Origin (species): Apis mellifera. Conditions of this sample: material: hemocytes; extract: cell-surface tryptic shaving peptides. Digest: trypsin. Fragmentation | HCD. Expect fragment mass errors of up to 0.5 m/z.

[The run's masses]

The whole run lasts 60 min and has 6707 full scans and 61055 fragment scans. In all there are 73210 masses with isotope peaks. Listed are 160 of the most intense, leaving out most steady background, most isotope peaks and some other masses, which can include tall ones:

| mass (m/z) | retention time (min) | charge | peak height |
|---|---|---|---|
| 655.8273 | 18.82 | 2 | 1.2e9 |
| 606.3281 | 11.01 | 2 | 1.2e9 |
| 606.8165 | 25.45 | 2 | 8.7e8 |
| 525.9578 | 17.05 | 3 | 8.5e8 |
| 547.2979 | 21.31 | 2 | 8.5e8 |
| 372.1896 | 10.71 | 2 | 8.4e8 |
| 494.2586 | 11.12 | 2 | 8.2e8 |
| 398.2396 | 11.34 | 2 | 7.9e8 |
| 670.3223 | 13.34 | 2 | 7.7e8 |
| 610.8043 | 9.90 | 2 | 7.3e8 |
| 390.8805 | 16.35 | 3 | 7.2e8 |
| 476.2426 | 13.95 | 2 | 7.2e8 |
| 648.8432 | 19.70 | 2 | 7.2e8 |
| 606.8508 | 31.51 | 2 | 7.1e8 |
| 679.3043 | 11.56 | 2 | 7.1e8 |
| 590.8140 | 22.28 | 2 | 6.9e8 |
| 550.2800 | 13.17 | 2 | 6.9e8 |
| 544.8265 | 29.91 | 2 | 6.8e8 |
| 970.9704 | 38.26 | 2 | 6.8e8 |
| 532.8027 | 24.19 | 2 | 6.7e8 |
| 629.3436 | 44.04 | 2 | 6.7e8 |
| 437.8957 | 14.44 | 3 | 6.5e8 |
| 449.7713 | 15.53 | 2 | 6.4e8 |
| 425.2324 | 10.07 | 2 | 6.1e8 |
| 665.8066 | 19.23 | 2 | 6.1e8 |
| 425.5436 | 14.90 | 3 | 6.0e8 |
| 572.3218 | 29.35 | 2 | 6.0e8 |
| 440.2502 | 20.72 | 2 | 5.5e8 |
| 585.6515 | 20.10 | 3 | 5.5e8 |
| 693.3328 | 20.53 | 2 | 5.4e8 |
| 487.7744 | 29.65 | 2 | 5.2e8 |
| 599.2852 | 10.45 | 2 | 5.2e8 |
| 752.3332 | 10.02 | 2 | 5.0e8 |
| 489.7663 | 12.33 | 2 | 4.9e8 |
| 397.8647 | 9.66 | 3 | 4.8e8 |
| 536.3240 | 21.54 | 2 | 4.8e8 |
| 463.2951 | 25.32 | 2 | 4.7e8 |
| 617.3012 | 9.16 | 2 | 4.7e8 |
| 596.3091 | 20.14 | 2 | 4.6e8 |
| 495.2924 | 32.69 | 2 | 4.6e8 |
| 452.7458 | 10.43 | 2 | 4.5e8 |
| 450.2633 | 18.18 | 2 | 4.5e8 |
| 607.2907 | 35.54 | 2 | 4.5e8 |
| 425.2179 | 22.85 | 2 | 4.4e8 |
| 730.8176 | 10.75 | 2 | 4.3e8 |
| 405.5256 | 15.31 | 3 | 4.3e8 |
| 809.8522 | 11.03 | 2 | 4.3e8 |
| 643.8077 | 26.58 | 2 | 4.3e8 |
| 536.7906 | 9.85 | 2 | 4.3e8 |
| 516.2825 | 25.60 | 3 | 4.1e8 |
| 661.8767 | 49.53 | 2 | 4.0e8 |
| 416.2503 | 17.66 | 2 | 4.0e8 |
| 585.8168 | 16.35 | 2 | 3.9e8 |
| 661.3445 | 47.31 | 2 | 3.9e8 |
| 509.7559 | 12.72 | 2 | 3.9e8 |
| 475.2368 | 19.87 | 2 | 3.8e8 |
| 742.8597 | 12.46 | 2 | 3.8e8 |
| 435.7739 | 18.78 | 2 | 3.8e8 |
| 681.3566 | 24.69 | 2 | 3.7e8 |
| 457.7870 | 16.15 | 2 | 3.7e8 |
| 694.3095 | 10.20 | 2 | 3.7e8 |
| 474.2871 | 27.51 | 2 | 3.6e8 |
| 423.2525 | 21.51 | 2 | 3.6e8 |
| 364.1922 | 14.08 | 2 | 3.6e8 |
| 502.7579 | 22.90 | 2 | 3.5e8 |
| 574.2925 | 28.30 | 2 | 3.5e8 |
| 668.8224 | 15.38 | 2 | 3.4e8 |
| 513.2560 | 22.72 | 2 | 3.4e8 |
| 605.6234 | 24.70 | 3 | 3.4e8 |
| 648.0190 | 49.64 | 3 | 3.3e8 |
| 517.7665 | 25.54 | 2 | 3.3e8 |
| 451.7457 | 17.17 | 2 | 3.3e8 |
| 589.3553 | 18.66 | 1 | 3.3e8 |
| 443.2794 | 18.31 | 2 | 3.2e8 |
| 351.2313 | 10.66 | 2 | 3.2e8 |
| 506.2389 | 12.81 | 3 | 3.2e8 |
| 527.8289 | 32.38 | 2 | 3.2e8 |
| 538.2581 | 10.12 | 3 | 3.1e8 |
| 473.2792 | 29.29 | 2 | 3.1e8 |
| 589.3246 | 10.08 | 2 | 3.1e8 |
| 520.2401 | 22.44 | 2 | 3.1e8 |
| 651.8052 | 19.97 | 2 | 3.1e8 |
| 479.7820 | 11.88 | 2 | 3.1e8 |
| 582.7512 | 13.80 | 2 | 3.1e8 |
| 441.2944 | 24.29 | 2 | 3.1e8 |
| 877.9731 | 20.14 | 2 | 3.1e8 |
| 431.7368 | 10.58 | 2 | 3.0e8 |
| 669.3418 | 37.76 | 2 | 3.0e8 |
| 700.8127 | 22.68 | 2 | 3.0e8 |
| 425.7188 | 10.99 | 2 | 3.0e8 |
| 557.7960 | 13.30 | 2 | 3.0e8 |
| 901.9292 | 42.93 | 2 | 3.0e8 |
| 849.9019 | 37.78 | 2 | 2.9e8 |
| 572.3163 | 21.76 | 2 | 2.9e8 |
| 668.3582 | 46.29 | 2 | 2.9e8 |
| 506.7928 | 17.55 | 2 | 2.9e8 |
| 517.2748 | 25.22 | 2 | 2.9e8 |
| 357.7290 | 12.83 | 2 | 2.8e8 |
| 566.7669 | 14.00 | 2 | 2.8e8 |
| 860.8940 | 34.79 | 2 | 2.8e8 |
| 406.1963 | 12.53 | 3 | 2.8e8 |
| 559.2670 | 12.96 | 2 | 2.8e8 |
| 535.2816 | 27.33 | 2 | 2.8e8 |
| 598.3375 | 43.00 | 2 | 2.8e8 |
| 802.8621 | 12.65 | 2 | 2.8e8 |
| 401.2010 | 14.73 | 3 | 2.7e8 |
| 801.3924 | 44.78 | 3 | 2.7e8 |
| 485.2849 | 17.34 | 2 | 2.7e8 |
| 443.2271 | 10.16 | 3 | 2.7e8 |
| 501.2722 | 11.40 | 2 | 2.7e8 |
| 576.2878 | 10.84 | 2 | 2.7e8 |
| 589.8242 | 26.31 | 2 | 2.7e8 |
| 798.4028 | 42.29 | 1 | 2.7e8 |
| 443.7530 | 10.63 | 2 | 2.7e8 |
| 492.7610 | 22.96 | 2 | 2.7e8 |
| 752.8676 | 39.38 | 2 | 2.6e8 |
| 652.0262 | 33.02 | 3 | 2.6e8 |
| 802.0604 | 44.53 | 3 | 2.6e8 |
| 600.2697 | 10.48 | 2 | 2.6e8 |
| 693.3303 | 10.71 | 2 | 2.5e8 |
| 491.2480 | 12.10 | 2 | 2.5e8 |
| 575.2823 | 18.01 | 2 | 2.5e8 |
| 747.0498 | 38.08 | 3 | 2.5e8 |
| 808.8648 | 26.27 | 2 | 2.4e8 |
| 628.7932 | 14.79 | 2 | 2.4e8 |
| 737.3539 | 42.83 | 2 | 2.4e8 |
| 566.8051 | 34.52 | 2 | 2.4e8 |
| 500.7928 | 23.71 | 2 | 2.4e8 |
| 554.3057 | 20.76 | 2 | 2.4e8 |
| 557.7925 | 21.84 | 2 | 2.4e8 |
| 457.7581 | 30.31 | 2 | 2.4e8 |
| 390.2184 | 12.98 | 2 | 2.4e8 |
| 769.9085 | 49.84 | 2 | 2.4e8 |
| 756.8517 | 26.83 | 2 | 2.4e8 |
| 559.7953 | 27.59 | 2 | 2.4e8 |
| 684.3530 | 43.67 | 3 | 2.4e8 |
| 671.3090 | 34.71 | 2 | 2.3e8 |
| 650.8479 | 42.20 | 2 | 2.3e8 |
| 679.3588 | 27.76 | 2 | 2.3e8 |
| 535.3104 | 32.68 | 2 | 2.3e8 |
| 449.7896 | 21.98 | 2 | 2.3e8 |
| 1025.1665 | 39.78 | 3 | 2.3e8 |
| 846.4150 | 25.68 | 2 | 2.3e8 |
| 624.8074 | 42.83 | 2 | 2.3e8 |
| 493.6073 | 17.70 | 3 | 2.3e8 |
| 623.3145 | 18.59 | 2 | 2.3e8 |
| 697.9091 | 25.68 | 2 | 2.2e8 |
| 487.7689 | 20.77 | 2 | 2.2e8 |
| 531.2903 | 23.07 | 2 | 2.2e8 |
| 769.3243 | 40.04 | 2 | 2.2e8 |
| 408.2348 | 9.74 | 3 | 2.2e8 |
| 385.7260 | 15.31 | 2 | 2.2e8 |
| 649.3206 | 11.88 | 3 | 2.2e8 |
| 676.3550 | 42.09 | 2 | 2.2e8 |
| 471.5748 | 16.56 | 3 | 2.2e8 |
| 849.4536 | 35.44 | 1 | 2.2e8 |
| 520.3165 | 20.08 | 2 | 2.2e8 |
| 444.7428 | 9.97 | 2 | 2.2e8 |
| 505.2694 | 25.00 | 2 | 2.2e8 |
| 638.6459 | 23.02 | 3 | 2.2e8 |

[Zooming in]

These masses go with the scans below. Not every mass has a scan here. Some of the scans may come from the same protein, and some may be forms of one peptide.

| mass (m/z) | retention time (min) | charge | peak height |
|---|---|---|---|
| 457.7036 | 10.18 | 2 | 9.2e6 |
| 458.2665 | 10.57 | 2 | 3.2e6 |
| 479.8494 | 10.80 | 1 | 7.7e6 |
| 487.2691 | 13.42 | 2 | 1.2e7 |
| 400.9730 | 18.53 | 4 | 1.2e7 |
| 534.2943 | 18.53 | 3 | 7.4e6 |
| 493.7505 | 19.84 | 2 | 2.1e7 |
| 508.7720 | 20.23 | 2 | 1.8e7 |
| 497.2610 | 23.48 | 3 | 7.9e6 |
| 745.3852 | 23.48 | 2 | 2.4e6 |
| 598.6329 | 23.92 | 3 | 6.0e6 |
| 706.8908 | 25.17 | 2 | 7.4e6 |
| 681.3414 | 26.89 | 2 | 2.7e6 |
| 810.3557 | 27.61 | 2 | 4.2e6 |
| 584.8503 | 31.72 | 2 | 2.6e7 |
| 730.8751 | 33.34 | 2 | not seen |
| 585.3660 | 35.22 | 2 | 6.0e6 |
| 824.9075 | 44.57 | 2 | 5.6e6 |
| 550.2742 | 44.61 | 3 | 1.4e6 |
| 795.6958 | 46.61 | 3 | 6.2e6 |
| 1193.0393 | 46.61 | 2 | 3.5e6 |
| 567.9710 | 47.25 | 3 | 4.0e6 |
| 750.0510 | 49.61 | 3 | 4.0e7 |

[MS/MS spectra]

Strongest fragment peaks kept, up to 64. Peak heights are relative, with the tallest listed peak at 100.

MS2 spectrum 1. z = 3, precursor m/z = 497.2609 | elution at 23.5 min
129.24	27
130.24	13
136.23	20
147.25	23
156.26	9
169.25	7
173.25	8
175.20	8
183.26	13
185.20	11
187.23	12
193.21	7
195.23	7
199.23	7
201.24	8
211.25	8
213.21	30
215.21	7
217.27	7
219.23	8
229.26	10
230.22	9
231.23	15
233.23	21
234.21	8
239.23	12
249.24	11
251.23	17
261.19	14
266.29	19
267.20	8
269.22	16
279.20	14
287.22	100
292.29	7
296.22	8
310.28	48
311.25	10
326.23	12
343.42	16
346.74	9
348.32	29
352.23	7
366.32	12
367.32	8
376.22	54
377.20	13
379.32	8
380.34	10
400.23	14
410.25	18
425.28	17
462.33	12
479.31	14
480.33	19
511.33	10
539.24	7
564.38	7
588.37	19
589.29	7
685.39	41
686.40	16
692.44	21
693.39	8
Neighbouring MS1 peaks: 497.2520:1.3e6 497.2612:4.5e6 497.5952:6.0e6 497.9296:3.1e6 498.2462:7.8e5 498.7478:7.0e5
Best match: KHTLPDLPYDYK, 99%
From: Superoxide dismutase (410082, A0A7M6UW24)
Explained peaks: 136.23 (imm. Y) | 147.25 (y1) | 213.21 (y3^2) | 249.24 (b2-NH3) | 266.29 (b2) | 292.29 (y2-H2O) | 310.28 (y2) | 343.42 (y5^2) | 346.74 (b6^2) | 425.28 (y3) | 462.33 (b4-H2O) | 480.33 (b4) | 588.37 (y4) | 589.29 (y4+i) | 685.39 (y5) | 686.40 (y5+i) | 692.44 (b6) | 693.39 (b6+i)

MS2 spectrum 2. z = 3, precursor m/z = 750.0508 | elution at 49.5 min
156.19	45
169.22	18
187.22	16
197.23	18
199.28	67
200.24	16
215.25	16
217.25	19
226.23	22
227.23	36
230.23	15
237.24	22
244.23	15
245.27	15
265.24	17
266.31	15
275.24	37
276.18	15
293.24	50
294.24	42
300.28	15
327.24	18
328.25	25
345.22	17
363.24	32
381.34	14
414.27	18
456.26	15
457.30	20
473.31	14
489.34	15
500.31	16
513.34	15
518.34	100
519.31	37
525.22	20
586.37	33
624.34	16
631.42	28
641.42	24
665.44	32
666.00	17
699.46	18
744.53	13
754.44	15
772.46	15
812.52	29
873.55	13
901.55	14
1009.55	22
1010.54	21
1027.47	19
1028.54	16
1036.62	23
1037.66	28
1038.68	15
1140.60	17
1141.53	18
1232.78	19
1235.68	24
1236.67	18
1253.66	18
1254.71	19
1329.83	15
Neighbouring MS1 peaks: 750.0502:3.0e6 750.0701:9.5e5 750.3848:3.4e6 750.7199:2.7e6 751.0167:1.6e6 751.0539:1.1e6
Best match: no peptide assigned

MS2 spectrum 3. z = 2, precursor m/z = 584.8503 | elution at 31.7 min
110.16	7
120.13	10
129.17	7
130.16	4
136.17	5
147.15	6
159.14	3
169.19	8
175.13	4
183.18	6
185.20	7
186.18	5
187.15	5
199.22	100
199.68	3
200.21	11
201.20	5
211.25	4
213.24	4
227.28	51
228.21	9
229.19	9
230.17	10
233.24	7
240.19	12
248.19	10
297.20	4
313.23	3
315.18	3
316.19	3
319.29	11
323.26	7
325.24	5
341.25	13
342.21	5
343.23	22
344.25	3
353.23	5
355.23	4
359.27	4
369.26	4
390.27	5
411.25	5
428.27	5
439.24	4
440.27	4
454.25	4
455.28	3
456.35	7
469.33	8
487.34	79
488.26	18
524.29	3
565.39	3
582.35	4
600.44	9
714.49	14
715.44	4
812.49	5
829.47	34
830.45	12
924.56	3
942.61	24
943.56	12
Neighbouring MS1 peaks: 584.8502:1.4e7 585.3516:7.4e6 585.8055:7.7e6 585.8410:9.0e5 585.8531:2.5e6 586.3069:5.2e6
Best match: LLIDNLPAATK, 99%
From: Transmembrane 9 superfamily member (552723, A0A7M7RBZ4)
Explained peaks: 129.17 (y1-H2O) | 147.15 (y1) | 199.22 (a2) | 227.28 (b2) | 230.17 (y2-H2O) | 248.19 (y2) | 319.29 (y3) | 390.27 (y4) | 469.33 (y5-H2O) | 487.34 (y5) | 488.26 (y5+i) | 582.35 (y6-H2O) | 600.44 (y6) | 714.49 (y7) | 715.44 (y7+i) | 812.49 (y8-NH3) | 829.47 (y8) | 830.45 (y8+i) | 924.56 (y9-H2O) | 942.61 (y9) | 943.56 (y9+i)

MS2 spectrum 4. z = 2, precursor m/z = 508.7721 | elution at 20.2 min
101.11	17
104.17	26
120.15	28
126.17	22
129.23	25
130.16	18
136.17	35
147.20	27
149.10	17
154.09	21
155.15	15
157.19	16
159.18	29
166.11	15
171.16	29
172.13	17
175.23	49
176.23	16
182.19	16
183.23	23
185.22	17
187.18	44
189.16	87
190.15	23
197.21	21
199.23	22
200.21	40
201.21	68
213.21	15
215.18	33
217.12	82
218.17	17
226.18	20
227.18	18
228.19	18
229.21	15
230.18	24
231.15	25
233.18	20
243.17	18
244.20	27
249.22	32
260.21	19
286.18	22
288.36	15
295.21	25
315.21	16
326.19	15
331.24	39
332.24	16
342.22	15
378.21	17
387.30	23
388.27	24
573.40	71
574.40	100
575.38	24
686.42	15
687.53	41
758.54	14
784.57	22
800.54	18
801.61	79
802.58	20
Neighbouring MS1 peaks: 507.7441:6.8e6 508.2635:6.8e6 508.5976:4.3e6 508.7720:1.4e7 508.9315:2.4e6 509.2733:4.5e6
Best match: SENLGEVLR, 85% / something unlisted, 15%
From: Transmembrane 9 superfamily member (552723, A0A7M7RBZ4)
Explained peaks: 157.19 (y1-H2O) | 175.23 (y1) | 189.16 (a2) | 199.23 (b2-H2O) | 217.12 (b2) | 288.36 (y2) | 331.24 (b3) | 387.30 (y3) | 573.40 (y5) | 686.42 (y6) | 800.54 (y7)

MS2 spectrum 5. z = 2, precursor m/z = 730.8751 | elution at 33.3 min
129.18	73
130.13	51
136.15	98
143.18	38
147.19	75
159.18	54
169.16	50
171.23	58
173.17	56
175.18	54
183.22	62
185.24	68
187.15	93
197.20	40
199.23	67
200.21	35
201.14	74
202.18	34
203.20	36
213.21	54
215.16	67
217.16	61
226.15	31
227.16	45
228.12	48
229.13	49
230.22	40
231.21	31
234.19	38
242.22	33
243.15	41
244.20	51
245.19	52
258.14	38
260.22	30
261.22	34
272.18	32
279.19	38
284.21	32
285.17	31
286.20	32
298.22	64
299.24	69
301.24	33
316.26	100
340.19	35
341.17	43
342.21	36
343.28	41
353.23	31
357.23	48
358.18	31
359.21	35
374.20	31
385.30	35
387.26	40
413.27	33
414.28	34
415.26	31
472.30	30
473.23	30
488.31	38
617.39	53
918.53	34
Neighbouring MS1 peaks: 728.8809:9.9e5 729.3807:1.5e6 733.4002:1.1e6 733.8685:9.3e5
Best match: VTDVQAMVENNLK, 99%
From: Negative elongation factor D (LOC411415, A0A7M7MGF8)
Explained peaks: 147.19 (y1) | 173.17 (a2) | 201.14 (b2) | 260.22 (y2) | 316.26 (b3) | 374.20 (y3) | 488.31 (y4) | 617.39 (y5) | 918.53 (y8)

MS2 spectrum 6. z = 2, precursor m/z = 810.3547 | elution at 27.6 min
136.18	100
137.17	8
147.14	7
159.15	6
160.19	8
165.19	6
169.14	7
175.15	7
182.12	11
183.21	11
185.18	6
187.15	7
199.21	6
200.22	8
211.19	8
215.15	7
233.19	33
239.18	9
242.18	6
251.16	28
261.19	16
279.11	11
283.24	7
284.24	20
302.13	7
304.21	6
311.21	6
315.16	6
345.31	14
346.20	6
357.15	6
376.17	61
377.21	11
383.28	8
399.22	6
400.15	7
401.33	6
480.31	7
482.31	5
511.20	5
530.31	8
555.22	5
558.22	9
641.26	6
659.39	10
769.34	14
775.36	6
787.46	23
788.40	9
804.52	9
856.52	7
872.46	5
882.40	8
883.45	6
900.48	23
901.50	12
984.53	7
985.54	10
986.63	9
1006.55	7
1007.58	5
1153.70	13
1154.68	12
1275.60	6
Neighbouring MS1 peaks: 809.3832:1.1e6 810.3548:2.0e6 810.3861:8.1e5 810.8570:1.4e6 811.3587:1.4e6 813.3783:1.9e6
Best match: MTSTHTQLPYDYY, 99%
From: Transmembrane 9 superfamily member (552723, A0A7M7RBZ4)
Explained peaks: 136.18 (imm. Y) | 182.12 (y1) | 215.15 (b2-H2O) | 233.19 (b2) | 302.13 (b3-H2O) | 345.31 (y2) | 530.31 (a5) | 558.22 (b5) | 641.26 (b6-H2O) | 659.39 (b6) | 769.34 (b7-H2O) | 787.46 (b7) | 788.40 (b7+i) | 882.40 (b8-H2O) | 900.48 (b8) | 901.50 (b8+i) | 1275.60 (b11)

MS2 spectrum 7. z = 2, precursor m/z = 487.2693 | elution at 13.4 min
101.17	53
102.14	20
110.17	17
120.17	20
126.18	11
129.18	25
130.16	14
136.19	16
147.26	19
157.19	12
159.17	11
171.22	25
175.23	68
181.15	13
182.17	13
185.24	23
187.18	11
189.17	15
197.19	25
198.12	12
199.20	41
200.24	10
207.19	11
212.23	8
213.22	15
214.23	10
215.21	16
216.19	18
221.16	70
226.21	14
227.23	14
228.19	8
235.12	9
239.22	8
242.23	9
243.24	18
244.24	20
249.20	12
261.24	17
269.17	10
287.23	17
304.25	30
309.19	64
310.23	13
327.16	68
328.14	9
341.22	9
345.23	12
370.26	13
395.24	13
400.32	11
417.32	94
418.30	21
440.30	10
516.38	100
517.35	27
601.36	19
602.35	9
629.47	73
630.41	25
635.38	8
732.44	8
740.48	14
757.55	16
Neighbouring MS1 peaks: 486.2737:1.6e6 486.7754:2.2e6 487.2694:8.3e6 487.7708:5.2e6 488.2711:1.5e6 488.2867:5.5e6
Best match: ESQLVIER, 98%
From: Transmembrane 9 superfamily member (552723, A0A7M7RBZ4)
Explained peaks: 157.19 (y1-H2O) | 175.23 (y1) | 189.17 (a2) | 199.20 (b2-H2O) | 287.23 (y2-NH3) | 304.25 (y2) | 327.16 (b3-H2O) | 345.23 (b3) | 400.32 (y3-NH3) | 417.32 (y3) | 418.30 (y3+i) | 440.30 (b4-H2O) | 516.38 (y4) | 517.35 (y4+i) | 629.47 (y5) | 630.41 (y5+i) | 740.48 (y6-NH3) | 757.55 (y6)

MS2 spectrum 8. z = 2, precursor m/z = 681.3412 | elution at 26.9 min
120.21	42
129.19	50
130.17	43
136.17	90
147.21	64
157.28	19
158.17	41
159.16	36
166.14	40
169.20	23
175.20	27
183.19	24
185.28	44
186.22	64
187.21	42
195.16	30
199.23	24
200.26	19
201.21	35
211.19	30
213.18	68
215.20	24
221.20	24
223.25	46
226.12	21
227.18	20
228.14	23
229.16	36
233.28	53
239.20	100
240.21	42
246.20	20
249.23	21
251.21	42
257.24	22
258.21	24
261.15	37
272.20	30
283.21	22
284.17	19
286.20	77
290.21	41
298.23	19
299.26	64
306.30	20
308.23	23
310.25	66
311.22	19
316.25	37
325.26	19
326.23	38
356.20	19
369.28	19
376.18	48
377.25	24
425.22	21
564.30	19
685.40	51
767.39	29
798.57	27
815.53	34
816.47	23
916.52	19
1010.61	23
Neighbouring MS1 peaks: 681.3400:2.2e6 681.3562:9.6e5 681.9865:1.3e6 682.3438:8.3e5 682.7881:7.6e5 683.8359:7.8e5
Relative to scan 1, this peptide measures about 128.09 Da lighter. Shared peaks include that scan's y1, y2, y3 and y5. Shifted by that mass: scan 1's b6 to 564.30 (b5 here).
Best match: HTLPDLPYDYK, 99%
From: Superoxide dismutase (410082, A0A7M6UW24)
Explained peaks: 129.19 (y1-H2O) | 136.17 (imm. Y) | 147.21 (y1) | 211.19 (a2) | 221.20 (b2-H2O) | 239.20 (b2) | 310.25 (y2) | 425.22 (y3) | 564.30 (b5) | 685.40 (y5) | 798.57 (y6) | 1010.61 (y8)

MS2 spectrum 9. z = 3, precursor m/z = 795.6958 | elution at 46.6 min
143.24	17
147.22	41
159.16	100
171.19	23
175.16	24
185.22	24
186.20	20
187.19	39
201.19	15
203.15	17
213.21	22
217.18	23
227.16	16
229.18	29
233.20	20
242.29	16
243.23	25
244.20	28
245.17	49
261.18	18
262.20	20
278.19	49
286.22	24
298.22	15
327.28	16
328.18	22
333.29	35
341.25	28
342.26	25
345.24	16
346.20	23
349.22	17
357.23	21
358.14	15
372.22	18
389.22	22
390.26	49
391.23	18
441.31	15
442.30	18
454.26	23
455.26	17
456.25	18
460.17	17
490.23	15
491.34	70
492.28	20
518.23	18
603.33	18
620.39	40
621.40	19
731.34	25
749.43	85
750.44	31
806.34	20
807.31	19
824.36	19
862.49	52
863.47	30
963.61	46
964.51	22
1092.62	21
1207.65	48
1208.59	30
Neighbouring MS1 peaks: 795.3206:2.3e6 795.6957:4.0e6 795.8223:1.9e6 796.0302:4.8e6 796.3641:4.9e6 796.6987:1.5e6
Best match: YNAGESDSLAGLDETIEETGWK, 99%
From: Transmembrane 9 superfamily member (552723, A0A7M7RBZ4)
Explained peaks: 147.22 (y1) | 159.16 (imm. W) | 261.18 (b2-NH3) | 278.19 (b2) | 333.29 (y2) | 349.22 (b3) | 389.22 (b4-NH3) | 390.26 (y3) | 391.23 (y3+i) | 491.34 (y4) | 492.28 (y4+i) | 518.23 (b5-NH3) | 603.33 (y5-NH3) | 620.39 (y5) | 621.40 (y5+i) | 749.43 (y6) | 750.44 (y6+i) | 806.34 (b8-H2O) | 824.36 (b8) | 862.49 (y7) | 863.47 (y7+i) | 963.61 (y8) | 964.51 (y8+i) | 1092.62 (y9) | 1207.65 (y10) | 1208.59 (y10+i)

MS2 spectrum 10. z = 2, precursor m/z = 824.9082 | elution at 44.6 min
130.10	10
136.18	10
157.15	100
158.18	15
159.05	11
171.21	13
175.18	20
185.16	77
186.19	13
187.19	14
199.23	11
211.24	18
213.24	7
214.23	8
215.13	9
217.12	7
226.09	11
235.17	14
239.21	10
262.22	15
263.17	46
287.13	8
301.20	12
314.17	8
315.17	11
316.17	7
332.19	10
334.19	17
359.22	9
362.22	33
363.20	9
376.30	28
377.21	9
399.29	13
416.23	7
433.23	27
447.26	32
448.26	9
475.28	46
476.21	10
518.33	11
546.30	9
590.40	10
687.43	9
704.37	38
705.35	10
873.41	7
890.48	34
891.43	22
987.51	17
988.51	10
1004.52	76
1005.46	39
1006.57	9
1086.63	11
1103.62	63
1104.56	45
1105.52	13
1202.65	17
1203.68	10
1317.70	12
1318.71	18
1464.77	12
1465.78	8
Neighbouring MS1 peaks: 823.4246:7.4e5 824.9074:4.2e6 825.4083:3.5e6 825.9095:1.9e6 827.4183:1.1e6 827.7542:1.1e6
Best match: AIFDVVNWNDVNSR, 99%
From: Superoxide dismutase (410082, A0A7M6UW24)
Explained peaks: 157.15 (a2) | 175.18 (y1) | 185.16 (b2) | 262.22 (y2) | 314.17 (b3-H2O) | 332.19 (b3) | 359.22 (y3-NH3) | 376.30 (y3) | 377.21 (y3+i) | 447.26 (b4) | 448.26 (b4+i) | 475.28 (y4) | 476.21 (y4+i) | 518.33 (a5) | 546.30 (b5) | 590.40 (y5) | 687.43 (y6-NH3) | 704.37 (y6) | 705.35 (y6+i) | 873.41 (y7-NH3) | 890.48 (y7) | 891.43 (y7+i) | 987.51 (y8-NH3) | 988.51 (y8-NH3+i) | 1004.52 (y8) | 1005.46 (y8+i) | 1086.63 (y9-NH3) | 1103.62 (y9) | 1104.56 (y9+i) | 1202.65 (y10) | 1203.68 (y10+i) | 1317.70 (y11) | 1464.77 (y12) | 1465.78 (y12+i)

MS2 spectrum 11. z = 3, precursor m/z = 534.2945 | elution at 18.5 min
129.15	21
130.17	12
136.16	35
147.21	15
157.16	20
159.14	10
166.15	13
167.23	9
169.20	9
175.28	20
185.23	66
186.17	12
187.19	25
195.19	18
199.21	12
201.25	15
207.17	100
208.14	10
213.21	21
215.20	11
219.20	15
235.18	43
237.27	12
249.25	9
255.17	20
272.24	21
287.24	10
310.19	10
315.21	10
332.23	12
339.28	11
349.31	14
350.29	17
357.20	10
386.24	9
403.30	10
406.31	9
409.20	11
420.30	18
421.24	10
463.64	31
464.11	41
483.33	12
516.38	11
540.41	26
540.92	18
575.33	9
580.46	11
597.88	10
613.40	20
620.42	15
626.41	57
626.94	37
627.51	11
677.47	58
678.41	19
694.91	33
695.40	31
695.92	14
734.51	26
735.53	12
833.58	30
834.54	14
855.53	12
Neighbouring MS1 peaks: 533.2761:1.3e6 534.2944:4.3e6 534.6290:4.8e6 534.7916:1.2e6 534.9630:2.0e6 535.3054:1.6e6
Best match: LVHGDVFRPPPNPR, 99%
From: Transmembrane 9 superfamily member (552723, A0A7M7RBZ4)
Explained peaks: 157.16 (y1-H2O) | 175.28 (y1) | 185.23 (a2) | 195.19 (b2-H2O) | 213.21 (b2) | 272.24 (y2) | 339.28 (y6^2) | 350.29 (b3) | 386.24 (y3) | 463.64 (y12^3) | 483.33 (y4) | 540.41 (y9^2) | 580.46 (y5) | 597.88 (y10^2) | 626.41 (y11^2) | 677.47 (y6) | 678.41 (y6+i) | 694.91 (y12^2) | 833.58 (y7) | 834.54 (y7+i)

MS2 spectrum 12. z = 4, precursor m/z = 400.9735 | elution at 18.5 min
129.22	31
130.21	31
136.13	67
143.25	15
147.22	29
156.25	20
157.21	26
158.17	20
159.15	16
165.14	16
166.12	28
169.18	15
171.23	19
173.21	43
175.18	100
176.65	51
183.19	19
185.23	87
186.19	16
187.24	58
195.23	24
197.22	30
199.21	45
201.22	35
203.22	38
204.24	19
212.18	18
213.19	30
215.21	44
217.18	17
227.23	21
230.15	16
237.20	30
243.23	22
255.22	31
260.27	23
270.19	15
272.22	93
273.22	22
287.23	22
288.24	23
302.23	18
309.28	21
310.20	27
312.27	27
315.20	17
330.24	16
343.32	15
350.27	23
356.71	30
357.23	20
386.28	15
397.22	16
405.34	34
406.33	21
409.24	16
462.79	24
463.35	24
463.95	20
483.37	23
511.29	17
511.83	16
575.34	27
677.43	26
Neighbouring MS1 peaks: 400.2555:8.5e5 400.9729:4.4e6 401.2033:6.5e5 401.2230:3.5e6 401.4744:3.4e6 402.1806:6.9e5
The same neutral mass as scan 11, in a different charge state and at about the same time. Recurring here: that scan's b2, b3, y1, y2, y3, y4 and y6.
Best match: LVHGDVFRPPPNPR, 99%
From: Transmembrane 9 superfamily member (552723, A0A7M7RBZ4)
Explained peaks: 175.18 (y1) | 185.23 (a2) | 213.19 (b2) | 272.22 (y2) | 350.27 (b3) | 386.28 (y3) | 462.79 (b8^2) | 483.37 (y4) | 511.29 (b9^2) | 677.43 (y6)

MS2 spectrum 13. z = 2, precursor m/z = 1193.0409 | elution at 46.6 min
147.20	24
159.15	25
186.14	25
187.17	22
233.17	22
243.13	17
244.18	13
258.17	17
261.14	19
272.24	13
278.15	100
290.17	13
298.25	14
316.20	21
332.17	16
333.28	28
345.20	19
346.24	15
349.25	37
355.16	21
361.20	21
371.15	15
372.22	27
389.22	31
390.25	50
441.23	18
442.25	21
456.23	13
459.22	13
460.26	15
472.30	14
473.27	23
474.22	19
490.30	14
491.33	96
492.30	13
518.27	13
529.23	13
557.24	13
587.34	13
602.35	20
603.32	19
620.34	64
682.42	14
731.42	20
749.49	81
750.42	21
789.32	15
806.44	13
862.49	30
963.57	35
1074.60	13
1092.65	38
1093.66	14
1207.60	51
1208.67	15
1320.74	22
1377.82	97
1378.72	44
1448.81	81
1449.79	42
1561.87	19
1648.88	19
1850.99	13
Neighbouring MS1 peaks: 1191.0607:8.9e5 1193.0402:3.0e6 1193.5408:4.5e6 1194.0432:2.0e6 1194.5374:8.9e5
The same neutral mass as scan 9, in a different charge state and at about the same time. Recurring here: that scan's y3, y4, y5, y6, y7, y8, y9 and y10.
Best match: YNAGESDSLAGLDETIEETGWK, 99%
From: Transmembrane 9 superfamily member (552723, A0A7M7RBZ4)
Explained peaks: 147.20 (y1) | 159.15 (imm. W) | 261.14 (b2-NH3) | 278.15 (b2) | 316.20 (y2-NH3) | 332.17 (b3-NH3) | 333.28 (y2) | 349.25 (b3) | 372.22 (y3-H2O) | 389.22 (b4-NH3) | 390.25 (y3) | 473.27 (y4-H2O) | 491.33 (y4) | 492.30 (y4+i) | 518.27 (b5-NH3) | 602.35 (y5-H2O) | 620.34 (y5) | 731.42 (y6-H2O) | 749.49 (y6) | 750.42 (y6+i) | 806.44 (b8-H2O) | 862.49 (y7) | 963.57 (y8) | 1074.60 (y9-H2O) | 1092.65 (y9) | 1093.66 (y9+i) | 1207.60 (y10) | 1208.67 (y10+i) | 1320.74 (y11) | 1377.82 (y12) | 1378.72 (y12+i) | 1448.81 (y13) | 1449.79 (y13+i) | 1561.87 (y14) | 1648.88 (y15) | 1850.99 (y17)

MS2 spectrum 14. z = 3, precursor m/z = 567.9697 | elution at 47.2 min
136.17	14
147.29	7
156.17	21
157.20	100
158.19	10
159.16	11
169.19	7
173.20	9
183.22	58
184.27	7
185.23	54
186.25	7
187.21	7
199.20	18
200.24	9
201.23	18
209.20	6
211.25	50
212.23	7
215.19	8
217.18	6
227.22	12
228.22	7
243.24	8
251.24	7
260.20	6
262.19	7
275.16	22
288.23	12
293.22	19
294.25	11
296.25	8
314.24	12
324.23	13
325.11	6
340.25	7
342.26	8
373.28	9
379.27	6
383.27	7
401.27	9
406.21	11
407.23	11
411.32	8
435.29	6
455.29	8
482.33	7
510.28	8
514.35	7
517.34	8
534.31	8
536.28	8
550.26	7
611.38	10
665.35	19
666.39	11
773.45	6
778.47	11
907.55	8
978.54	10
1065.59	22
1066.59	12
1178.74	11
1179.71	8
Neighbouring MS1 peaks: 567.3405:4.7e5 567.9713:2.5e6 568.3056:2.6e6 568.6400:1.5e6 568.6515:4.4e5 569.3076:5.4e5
Best match: ALEPIISAEIMQLHH, 99%
From: Superoxide dismutase (410082, A0A7M6UW24)
Explained peaks: 147.29 (y2^2) | 156.17 (y1) | 157.20 (a2) | 185.23 (b2) | 275.16 (y2-H2O) | 293.22 (y2) | 296.25 (b3-H2O) | 314.24 (b3) | 383.27 (a4) | 406.21 (y3) | 411.32 (b4) | 517.34 (y4-NH3) | 534.31 (y4) | 665.35 (y5) | 666.39 (y5+i) | 778.47 (y6) | 907.55 (y7) | 978.54 (y8) | 1065.59 (y9) | 1066.59 (y9+i) | 1178.74 (y10) | 1179.71 (y10+i)

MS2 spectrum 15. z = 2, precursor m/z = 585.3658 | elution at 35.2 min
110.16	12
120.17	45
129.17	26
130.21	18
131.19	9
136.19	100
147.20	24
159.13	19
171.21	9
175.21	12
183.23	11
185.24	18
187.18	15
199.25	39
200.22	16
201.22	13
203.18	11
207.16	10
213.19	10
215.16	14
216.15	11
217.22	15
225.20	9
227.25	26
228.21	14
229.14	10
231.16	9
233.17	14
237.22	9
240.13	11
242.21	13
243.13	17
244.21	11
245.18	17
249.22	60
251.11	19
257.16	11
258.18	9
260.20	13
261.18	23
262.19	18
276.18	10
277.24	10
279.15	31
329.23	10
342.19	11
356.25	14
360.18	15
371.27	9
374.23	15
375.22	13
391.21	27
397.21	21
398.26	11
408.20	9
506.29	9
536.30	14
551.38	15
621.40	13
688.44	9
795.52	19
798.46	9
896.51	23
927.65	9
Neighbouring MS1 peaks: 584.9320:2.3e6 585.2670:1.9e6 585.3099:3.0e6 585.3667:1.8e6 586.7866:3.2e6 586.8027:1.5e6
Best match: ELVLLNLSIR, 10% / RTLPLITDLK, 10% / EIINISKKPK, 5% / something unlisted, 75%
From: Radial spoke head protein 6 homolog A isoform X1 (551802, A0A7M7LR06), if the peptide is right
Explained peaks (first sequence): 175.21 (y1) | 215.16 (a2) | 225.20 (b2-H2O) | 243.13 (b2) | 342.19 (b3) | 795.52 (b7) | 927.65 (y8)

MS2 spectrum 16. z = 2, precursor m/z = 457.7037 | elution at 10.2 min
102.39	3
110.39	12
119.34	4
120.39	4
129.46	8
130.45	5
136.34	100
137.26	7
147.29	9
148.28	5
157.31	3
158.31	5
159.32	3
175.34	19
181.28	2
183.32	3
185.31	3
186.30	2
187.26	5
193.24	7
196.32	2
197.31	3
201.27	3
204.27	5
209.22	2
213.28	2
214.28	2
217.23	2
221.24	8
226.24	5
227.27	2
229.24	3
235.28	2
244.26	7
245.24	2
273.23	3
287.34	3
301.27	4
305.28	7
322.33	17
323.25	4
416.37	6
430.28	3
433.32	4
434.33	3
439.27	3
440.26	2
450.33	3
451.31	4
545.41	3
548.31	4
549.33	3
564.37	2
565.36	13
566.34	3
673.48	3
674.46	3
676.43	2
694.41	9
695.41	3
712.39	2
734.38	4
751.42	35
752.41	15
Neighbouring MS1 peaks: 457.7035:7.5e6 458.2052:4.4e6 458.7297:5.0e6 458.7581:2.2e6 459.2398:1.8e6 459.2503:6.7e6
Best match: YGENEFR, 99%
From: Transmembrane 9 superfamily member (552723, A0A7M7RBZ4)
Explained peaks: 175.34 (y1) | 193.24 (a2) | 221.24 (b2) | 305.28 (y2-NH3) | 322.33 (y2) | 433.32 (y3-H2O) | 451.31 (y3) | 548.31 (y4-NH3) | 565.36 (y4) | 566.34 (y4+i) | 676.43 (y5-H2O) | 694.41 (y5) | 695.41 (y5+i) | 734.38 (y6-NH3) | 751.42 (y6) | 752.41 (y6+i)

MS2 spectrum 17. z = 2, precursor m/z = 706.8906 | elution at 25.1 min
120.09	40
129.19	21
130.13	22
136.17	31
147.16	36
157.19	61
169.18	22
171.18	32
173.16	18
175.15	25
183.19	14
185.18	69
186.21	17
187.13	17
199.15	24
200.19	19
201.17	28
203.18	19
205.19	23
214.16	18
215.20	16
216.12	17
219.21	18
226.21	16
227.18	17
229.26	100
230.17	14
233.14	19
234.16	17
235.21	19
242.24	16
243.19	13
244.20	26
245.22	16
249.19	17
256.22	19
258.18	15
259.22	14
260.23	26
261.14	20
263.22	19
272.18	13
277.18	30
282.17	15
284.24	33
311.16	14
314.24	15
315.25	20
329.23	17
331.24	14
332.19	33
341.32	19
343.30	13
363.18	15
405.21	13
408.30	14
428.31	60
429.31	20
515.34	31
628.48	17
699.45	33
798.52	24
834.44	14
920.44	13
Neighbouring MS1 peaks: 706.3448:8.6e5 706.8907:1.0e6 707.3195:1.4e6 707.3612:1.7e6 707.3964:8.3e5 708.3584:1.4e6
Best match: GDVNTQVALSPAIK, 99%
From: Superoxide dismutase (410082, A0A7M6UW24)
Explained peaks: 130.13 (y1-NH3) | 147.16 (y1) | 173.16 (b2) | 242.24 (y2-H2O) | 244.20 (a3) | 260.23 (y2) | 272.18 (b3) | 314.24 (y3-NH3) | 331.24 (y3) | 428.31 (y4) | 429.31 (y4+i) | 515.34 (y5) | 628.48 (y6) | 699.45 (y7) | 798.52 (y8)

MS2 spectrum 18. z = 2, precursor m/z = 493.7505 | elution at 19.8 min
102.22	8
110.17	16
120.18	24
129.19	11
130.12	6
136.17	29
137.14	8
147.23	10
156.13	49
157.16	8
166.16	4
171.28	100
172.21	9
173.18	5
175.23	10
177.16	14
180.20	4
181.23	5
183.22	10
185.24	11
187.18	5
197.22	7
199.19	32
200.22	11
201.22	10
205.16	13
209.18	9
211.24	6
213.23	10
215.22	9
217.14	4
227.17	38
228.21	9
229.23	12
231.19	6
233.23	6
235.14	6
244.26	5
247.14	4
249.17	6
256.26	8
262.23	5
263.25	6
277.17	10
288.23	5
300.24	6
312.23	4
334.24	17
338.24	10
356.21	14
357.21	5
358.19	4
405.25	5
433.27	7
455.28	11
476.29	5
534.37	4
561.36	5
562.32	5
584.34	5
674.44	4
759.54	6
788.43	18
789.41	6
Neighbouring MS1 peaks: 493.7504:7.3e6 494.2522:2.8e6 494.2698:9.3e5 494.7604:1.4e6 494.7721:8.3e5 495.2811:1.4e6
Best match: VVGFEVEAH, 99%
From: Transmembrane 9 superfamily member (552723, A0A7M7RBZ4)
Explained peaks: 110.17 (imm. H) | 120.18 (imm. F) | 156.13 (y1) | 171.28 (a2) | 181.23 (b2-H2O) | 199.19 (b2) | 209.18 (y2-H2O) | 227.17 (y2) | 256.26 (b3) | 338.24 (y3-H2O) | 356.21 (y3) | 357.21 (y3+i) | 455.28 (y4) | 584.34 (y5) | 788.43 (y7) | 789.41 (y7+i)

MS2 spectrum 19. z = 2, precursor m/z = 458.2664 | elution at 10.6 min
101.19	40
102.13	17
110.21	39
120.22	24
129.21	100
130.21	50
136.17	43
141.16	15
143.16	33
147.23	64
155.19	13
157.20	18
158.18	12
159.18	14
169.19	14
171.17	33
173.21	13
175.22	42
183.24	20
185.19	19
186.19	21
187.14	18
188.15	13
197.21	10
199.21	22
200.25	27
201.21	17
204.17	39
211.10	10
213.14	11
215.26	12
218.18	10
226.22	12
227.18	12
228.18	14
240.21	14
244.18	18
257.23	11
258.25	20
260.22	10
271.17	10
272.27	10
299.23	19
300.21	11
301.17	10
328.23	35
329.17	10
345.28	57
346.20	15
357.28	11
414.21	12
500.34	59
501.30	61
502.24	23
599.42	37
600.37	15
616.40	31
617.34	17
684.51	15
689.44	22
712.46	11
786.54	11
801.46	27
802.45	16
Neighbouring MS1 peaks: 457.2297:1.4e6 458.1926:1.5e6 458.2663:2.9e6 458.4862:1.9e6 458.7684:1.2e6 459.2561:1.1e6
Best match: EAKSAKPGK, 95%
From: Microtubule-associated protein futsch (LOC725131, A0A7M7SP15)
Explained peaks: 129.21 (y1-H2O) | 147.23 (y1) | 173.21 (a2) | 183.24 (b2-H2O) | 186.19 (y2-H2O) | 204.17 (y2) | 215.26 (y4^2) | 500.34 (y5) | 712.46 (b7) | 786.54 (y8)

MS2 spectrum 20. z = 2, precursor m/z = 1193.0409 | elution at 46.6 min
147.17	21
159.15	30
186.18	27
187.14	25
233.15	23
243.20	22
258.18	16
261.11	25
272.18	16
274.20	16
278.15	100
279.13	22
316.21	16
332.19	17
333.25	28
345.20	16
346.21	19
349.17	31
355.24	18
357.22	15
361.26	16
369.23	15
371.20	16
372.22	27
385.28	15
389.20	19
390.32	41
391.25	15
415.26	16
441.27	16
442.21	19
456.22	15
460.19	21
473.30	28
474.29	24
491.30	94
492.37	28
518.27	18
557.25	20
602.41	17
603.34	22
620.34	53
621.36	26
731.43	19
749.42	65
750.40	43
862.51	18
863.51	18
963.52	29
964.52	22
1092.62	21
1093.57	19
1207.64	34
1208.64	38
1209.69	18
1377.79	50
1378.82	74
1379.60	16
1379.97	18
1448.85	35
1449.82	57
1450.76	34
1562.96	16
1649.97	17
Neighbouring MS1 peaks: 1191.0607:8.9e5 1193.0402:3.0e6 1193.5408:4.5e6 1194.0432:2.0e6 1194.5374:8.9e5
The same precursor as scan 13 and at about the same time. Shared peaks include that scan's y5, y6, y7, y8, y9, y10, y12 and y13.
Best match: YNAGESDSLAGLDETIEETGWK, 99%
From: Transmembrane 9 superfamily member (552723, A0A7M7RBZ4)
Explained peaks: 147.17 (y1) | 159.15 (imm. W) | 261.11 (b2-NH3) | 278.15 (b2) | 316.21 (y2-NH3) | 332.19 (b3-NH3) | 333.25 (y2) | 349.17 (b3) | 372.22 (y3-H2O) | 389.20 (b4-NH3) | 390.32 (y3) | 391.25 (y3+i) | 473.30 (y4-H2O) | 491.30 (y4) | 492.37 (y4+i) | 518.27 (b5-NH3) | 602.41 (y5-H2O) | 603.34 (y5-NH3) | 620.34 (y5) | 621.36 (y5+i) | 731.43 (y6-H2O) | 749.42 (y6) | 862.51 (y7) | 963.52 (y8) | 964.52 (y8+i) | 1092.62 (y9) | 1207.64 (y10) | 1377.79 (y12) | 1448.85 (y13)

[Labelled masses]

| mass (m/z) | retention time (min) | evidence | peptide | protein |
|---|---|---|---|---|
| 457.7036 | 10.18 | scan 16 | YGENEFR | Transmembrane 9 superfamily member (A0A7M7RBZ4) |
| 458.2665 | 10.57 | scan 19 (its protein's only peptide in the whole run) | EAKSAKPGK | Microtubule-associated protein futsch (A0A7M7SP15) (rests on one peptide) |
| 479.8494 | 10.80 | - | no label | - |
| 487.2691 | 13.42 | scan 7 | ESQLVIER | Transmembrane 9 superfamily member (A0A7M7RBZ4) |
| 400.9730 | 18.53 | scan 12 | LVHGDVFRPPPNPR | Transmembrane 9 superfamily member (A0A7M7RBZ4) |
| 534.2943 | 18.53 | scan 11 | LVHGDVFRPPPNPR | Transmembrane 9 superfamily member (A0A7M7RBZ4) |
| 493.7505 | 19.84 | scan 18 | VVGFEVEAH | Transmembrane 9 superfamily member (A0A7M7RBZ4) |
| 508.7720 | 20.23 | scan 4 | SENLGEVLR | Transmembrane 9 superfamily member (A0A7M7RBZ4) |
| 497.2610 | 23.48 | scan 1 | KHTLPDLPYDYK | Superoxide dismutase (A0A7M6UW24) |
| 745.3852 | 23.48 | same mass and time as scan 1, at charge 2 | KHTLPDLPYDYK | Superoxide dismutase (A0A7M6UW24) |
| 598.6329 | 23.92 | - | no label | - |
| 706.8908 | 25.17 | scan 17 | GDVNTQVALSPAIK | Superoxide dismutase (A0A7M6UW24) |
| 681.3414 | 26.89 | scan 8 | HTLPDLPYDYK | Superoxide dismutase (A0A7M6UW24) |
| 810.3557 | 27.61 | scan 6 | MTSTHTQLPYDYY | Transmembrane 9 superfamily member (A0A7M7RBZ4) |
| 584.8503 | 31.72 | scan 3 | LLIDNLPAATK | Transmembrane 9 superfamily member (A0A7M7RBZ4) |
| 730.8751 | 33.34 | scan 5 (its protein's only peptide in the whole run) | VTDVQAMVENNLK | Negative elongation factor D (A0A7M7MGF8) (rests on one peptide) |
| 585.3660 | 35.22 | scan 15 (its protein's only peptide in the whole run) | ELVLLNLSIR (only a guess) | Radial spoke head protein 6 homolog A isoform X1 (A0A7M7LR06), if the peptide is right (rests on one peptide) |
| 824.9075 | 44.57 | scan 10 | AIFDVVNWNDVNSR | Superoxide dismutase (A0A7M6UW24) |
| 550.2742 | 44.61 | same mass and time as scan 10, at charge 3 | AIFDVVNWNDVNSR | Superoxide dismutase (A0A7M6UW24) |
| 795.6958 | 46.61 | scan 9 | YNAGESDSLAGLDETIEETGWK | Transmembrane 9 superfamily member (A0A7M7RBZ4) |
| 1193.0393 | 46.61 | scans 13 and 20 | YNAGESDSLAGLDETIEETGWK | Transmembrane 9 superfamily member (A0A7M7RBZ4) |
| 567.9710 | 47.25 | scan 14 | ALEPIISAEIMQLHH | Superoxide dismutase (A0A7M6UW24) |
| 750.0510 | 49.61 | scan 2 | no label | - |

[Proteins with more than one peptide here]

- Scans 1, 8, 10, 14 and 17: 5 peptides of Superoxide dismutase (410082, A0A7M6UW24). These scans cover residues 21-47, 72-85 and 198-211 of its 218 residues.
- Scans 3, 4, 6, 7, 9, 11, 12, 13, 16, 18 and 20: 8 peptides of Transmembrane 9 superfamily member (552723, A0A7M7RBZ4). These scans cover residues 46-58, 74-82, 118-125, 134-144, 184-199 and 297-332 of its 632 residues.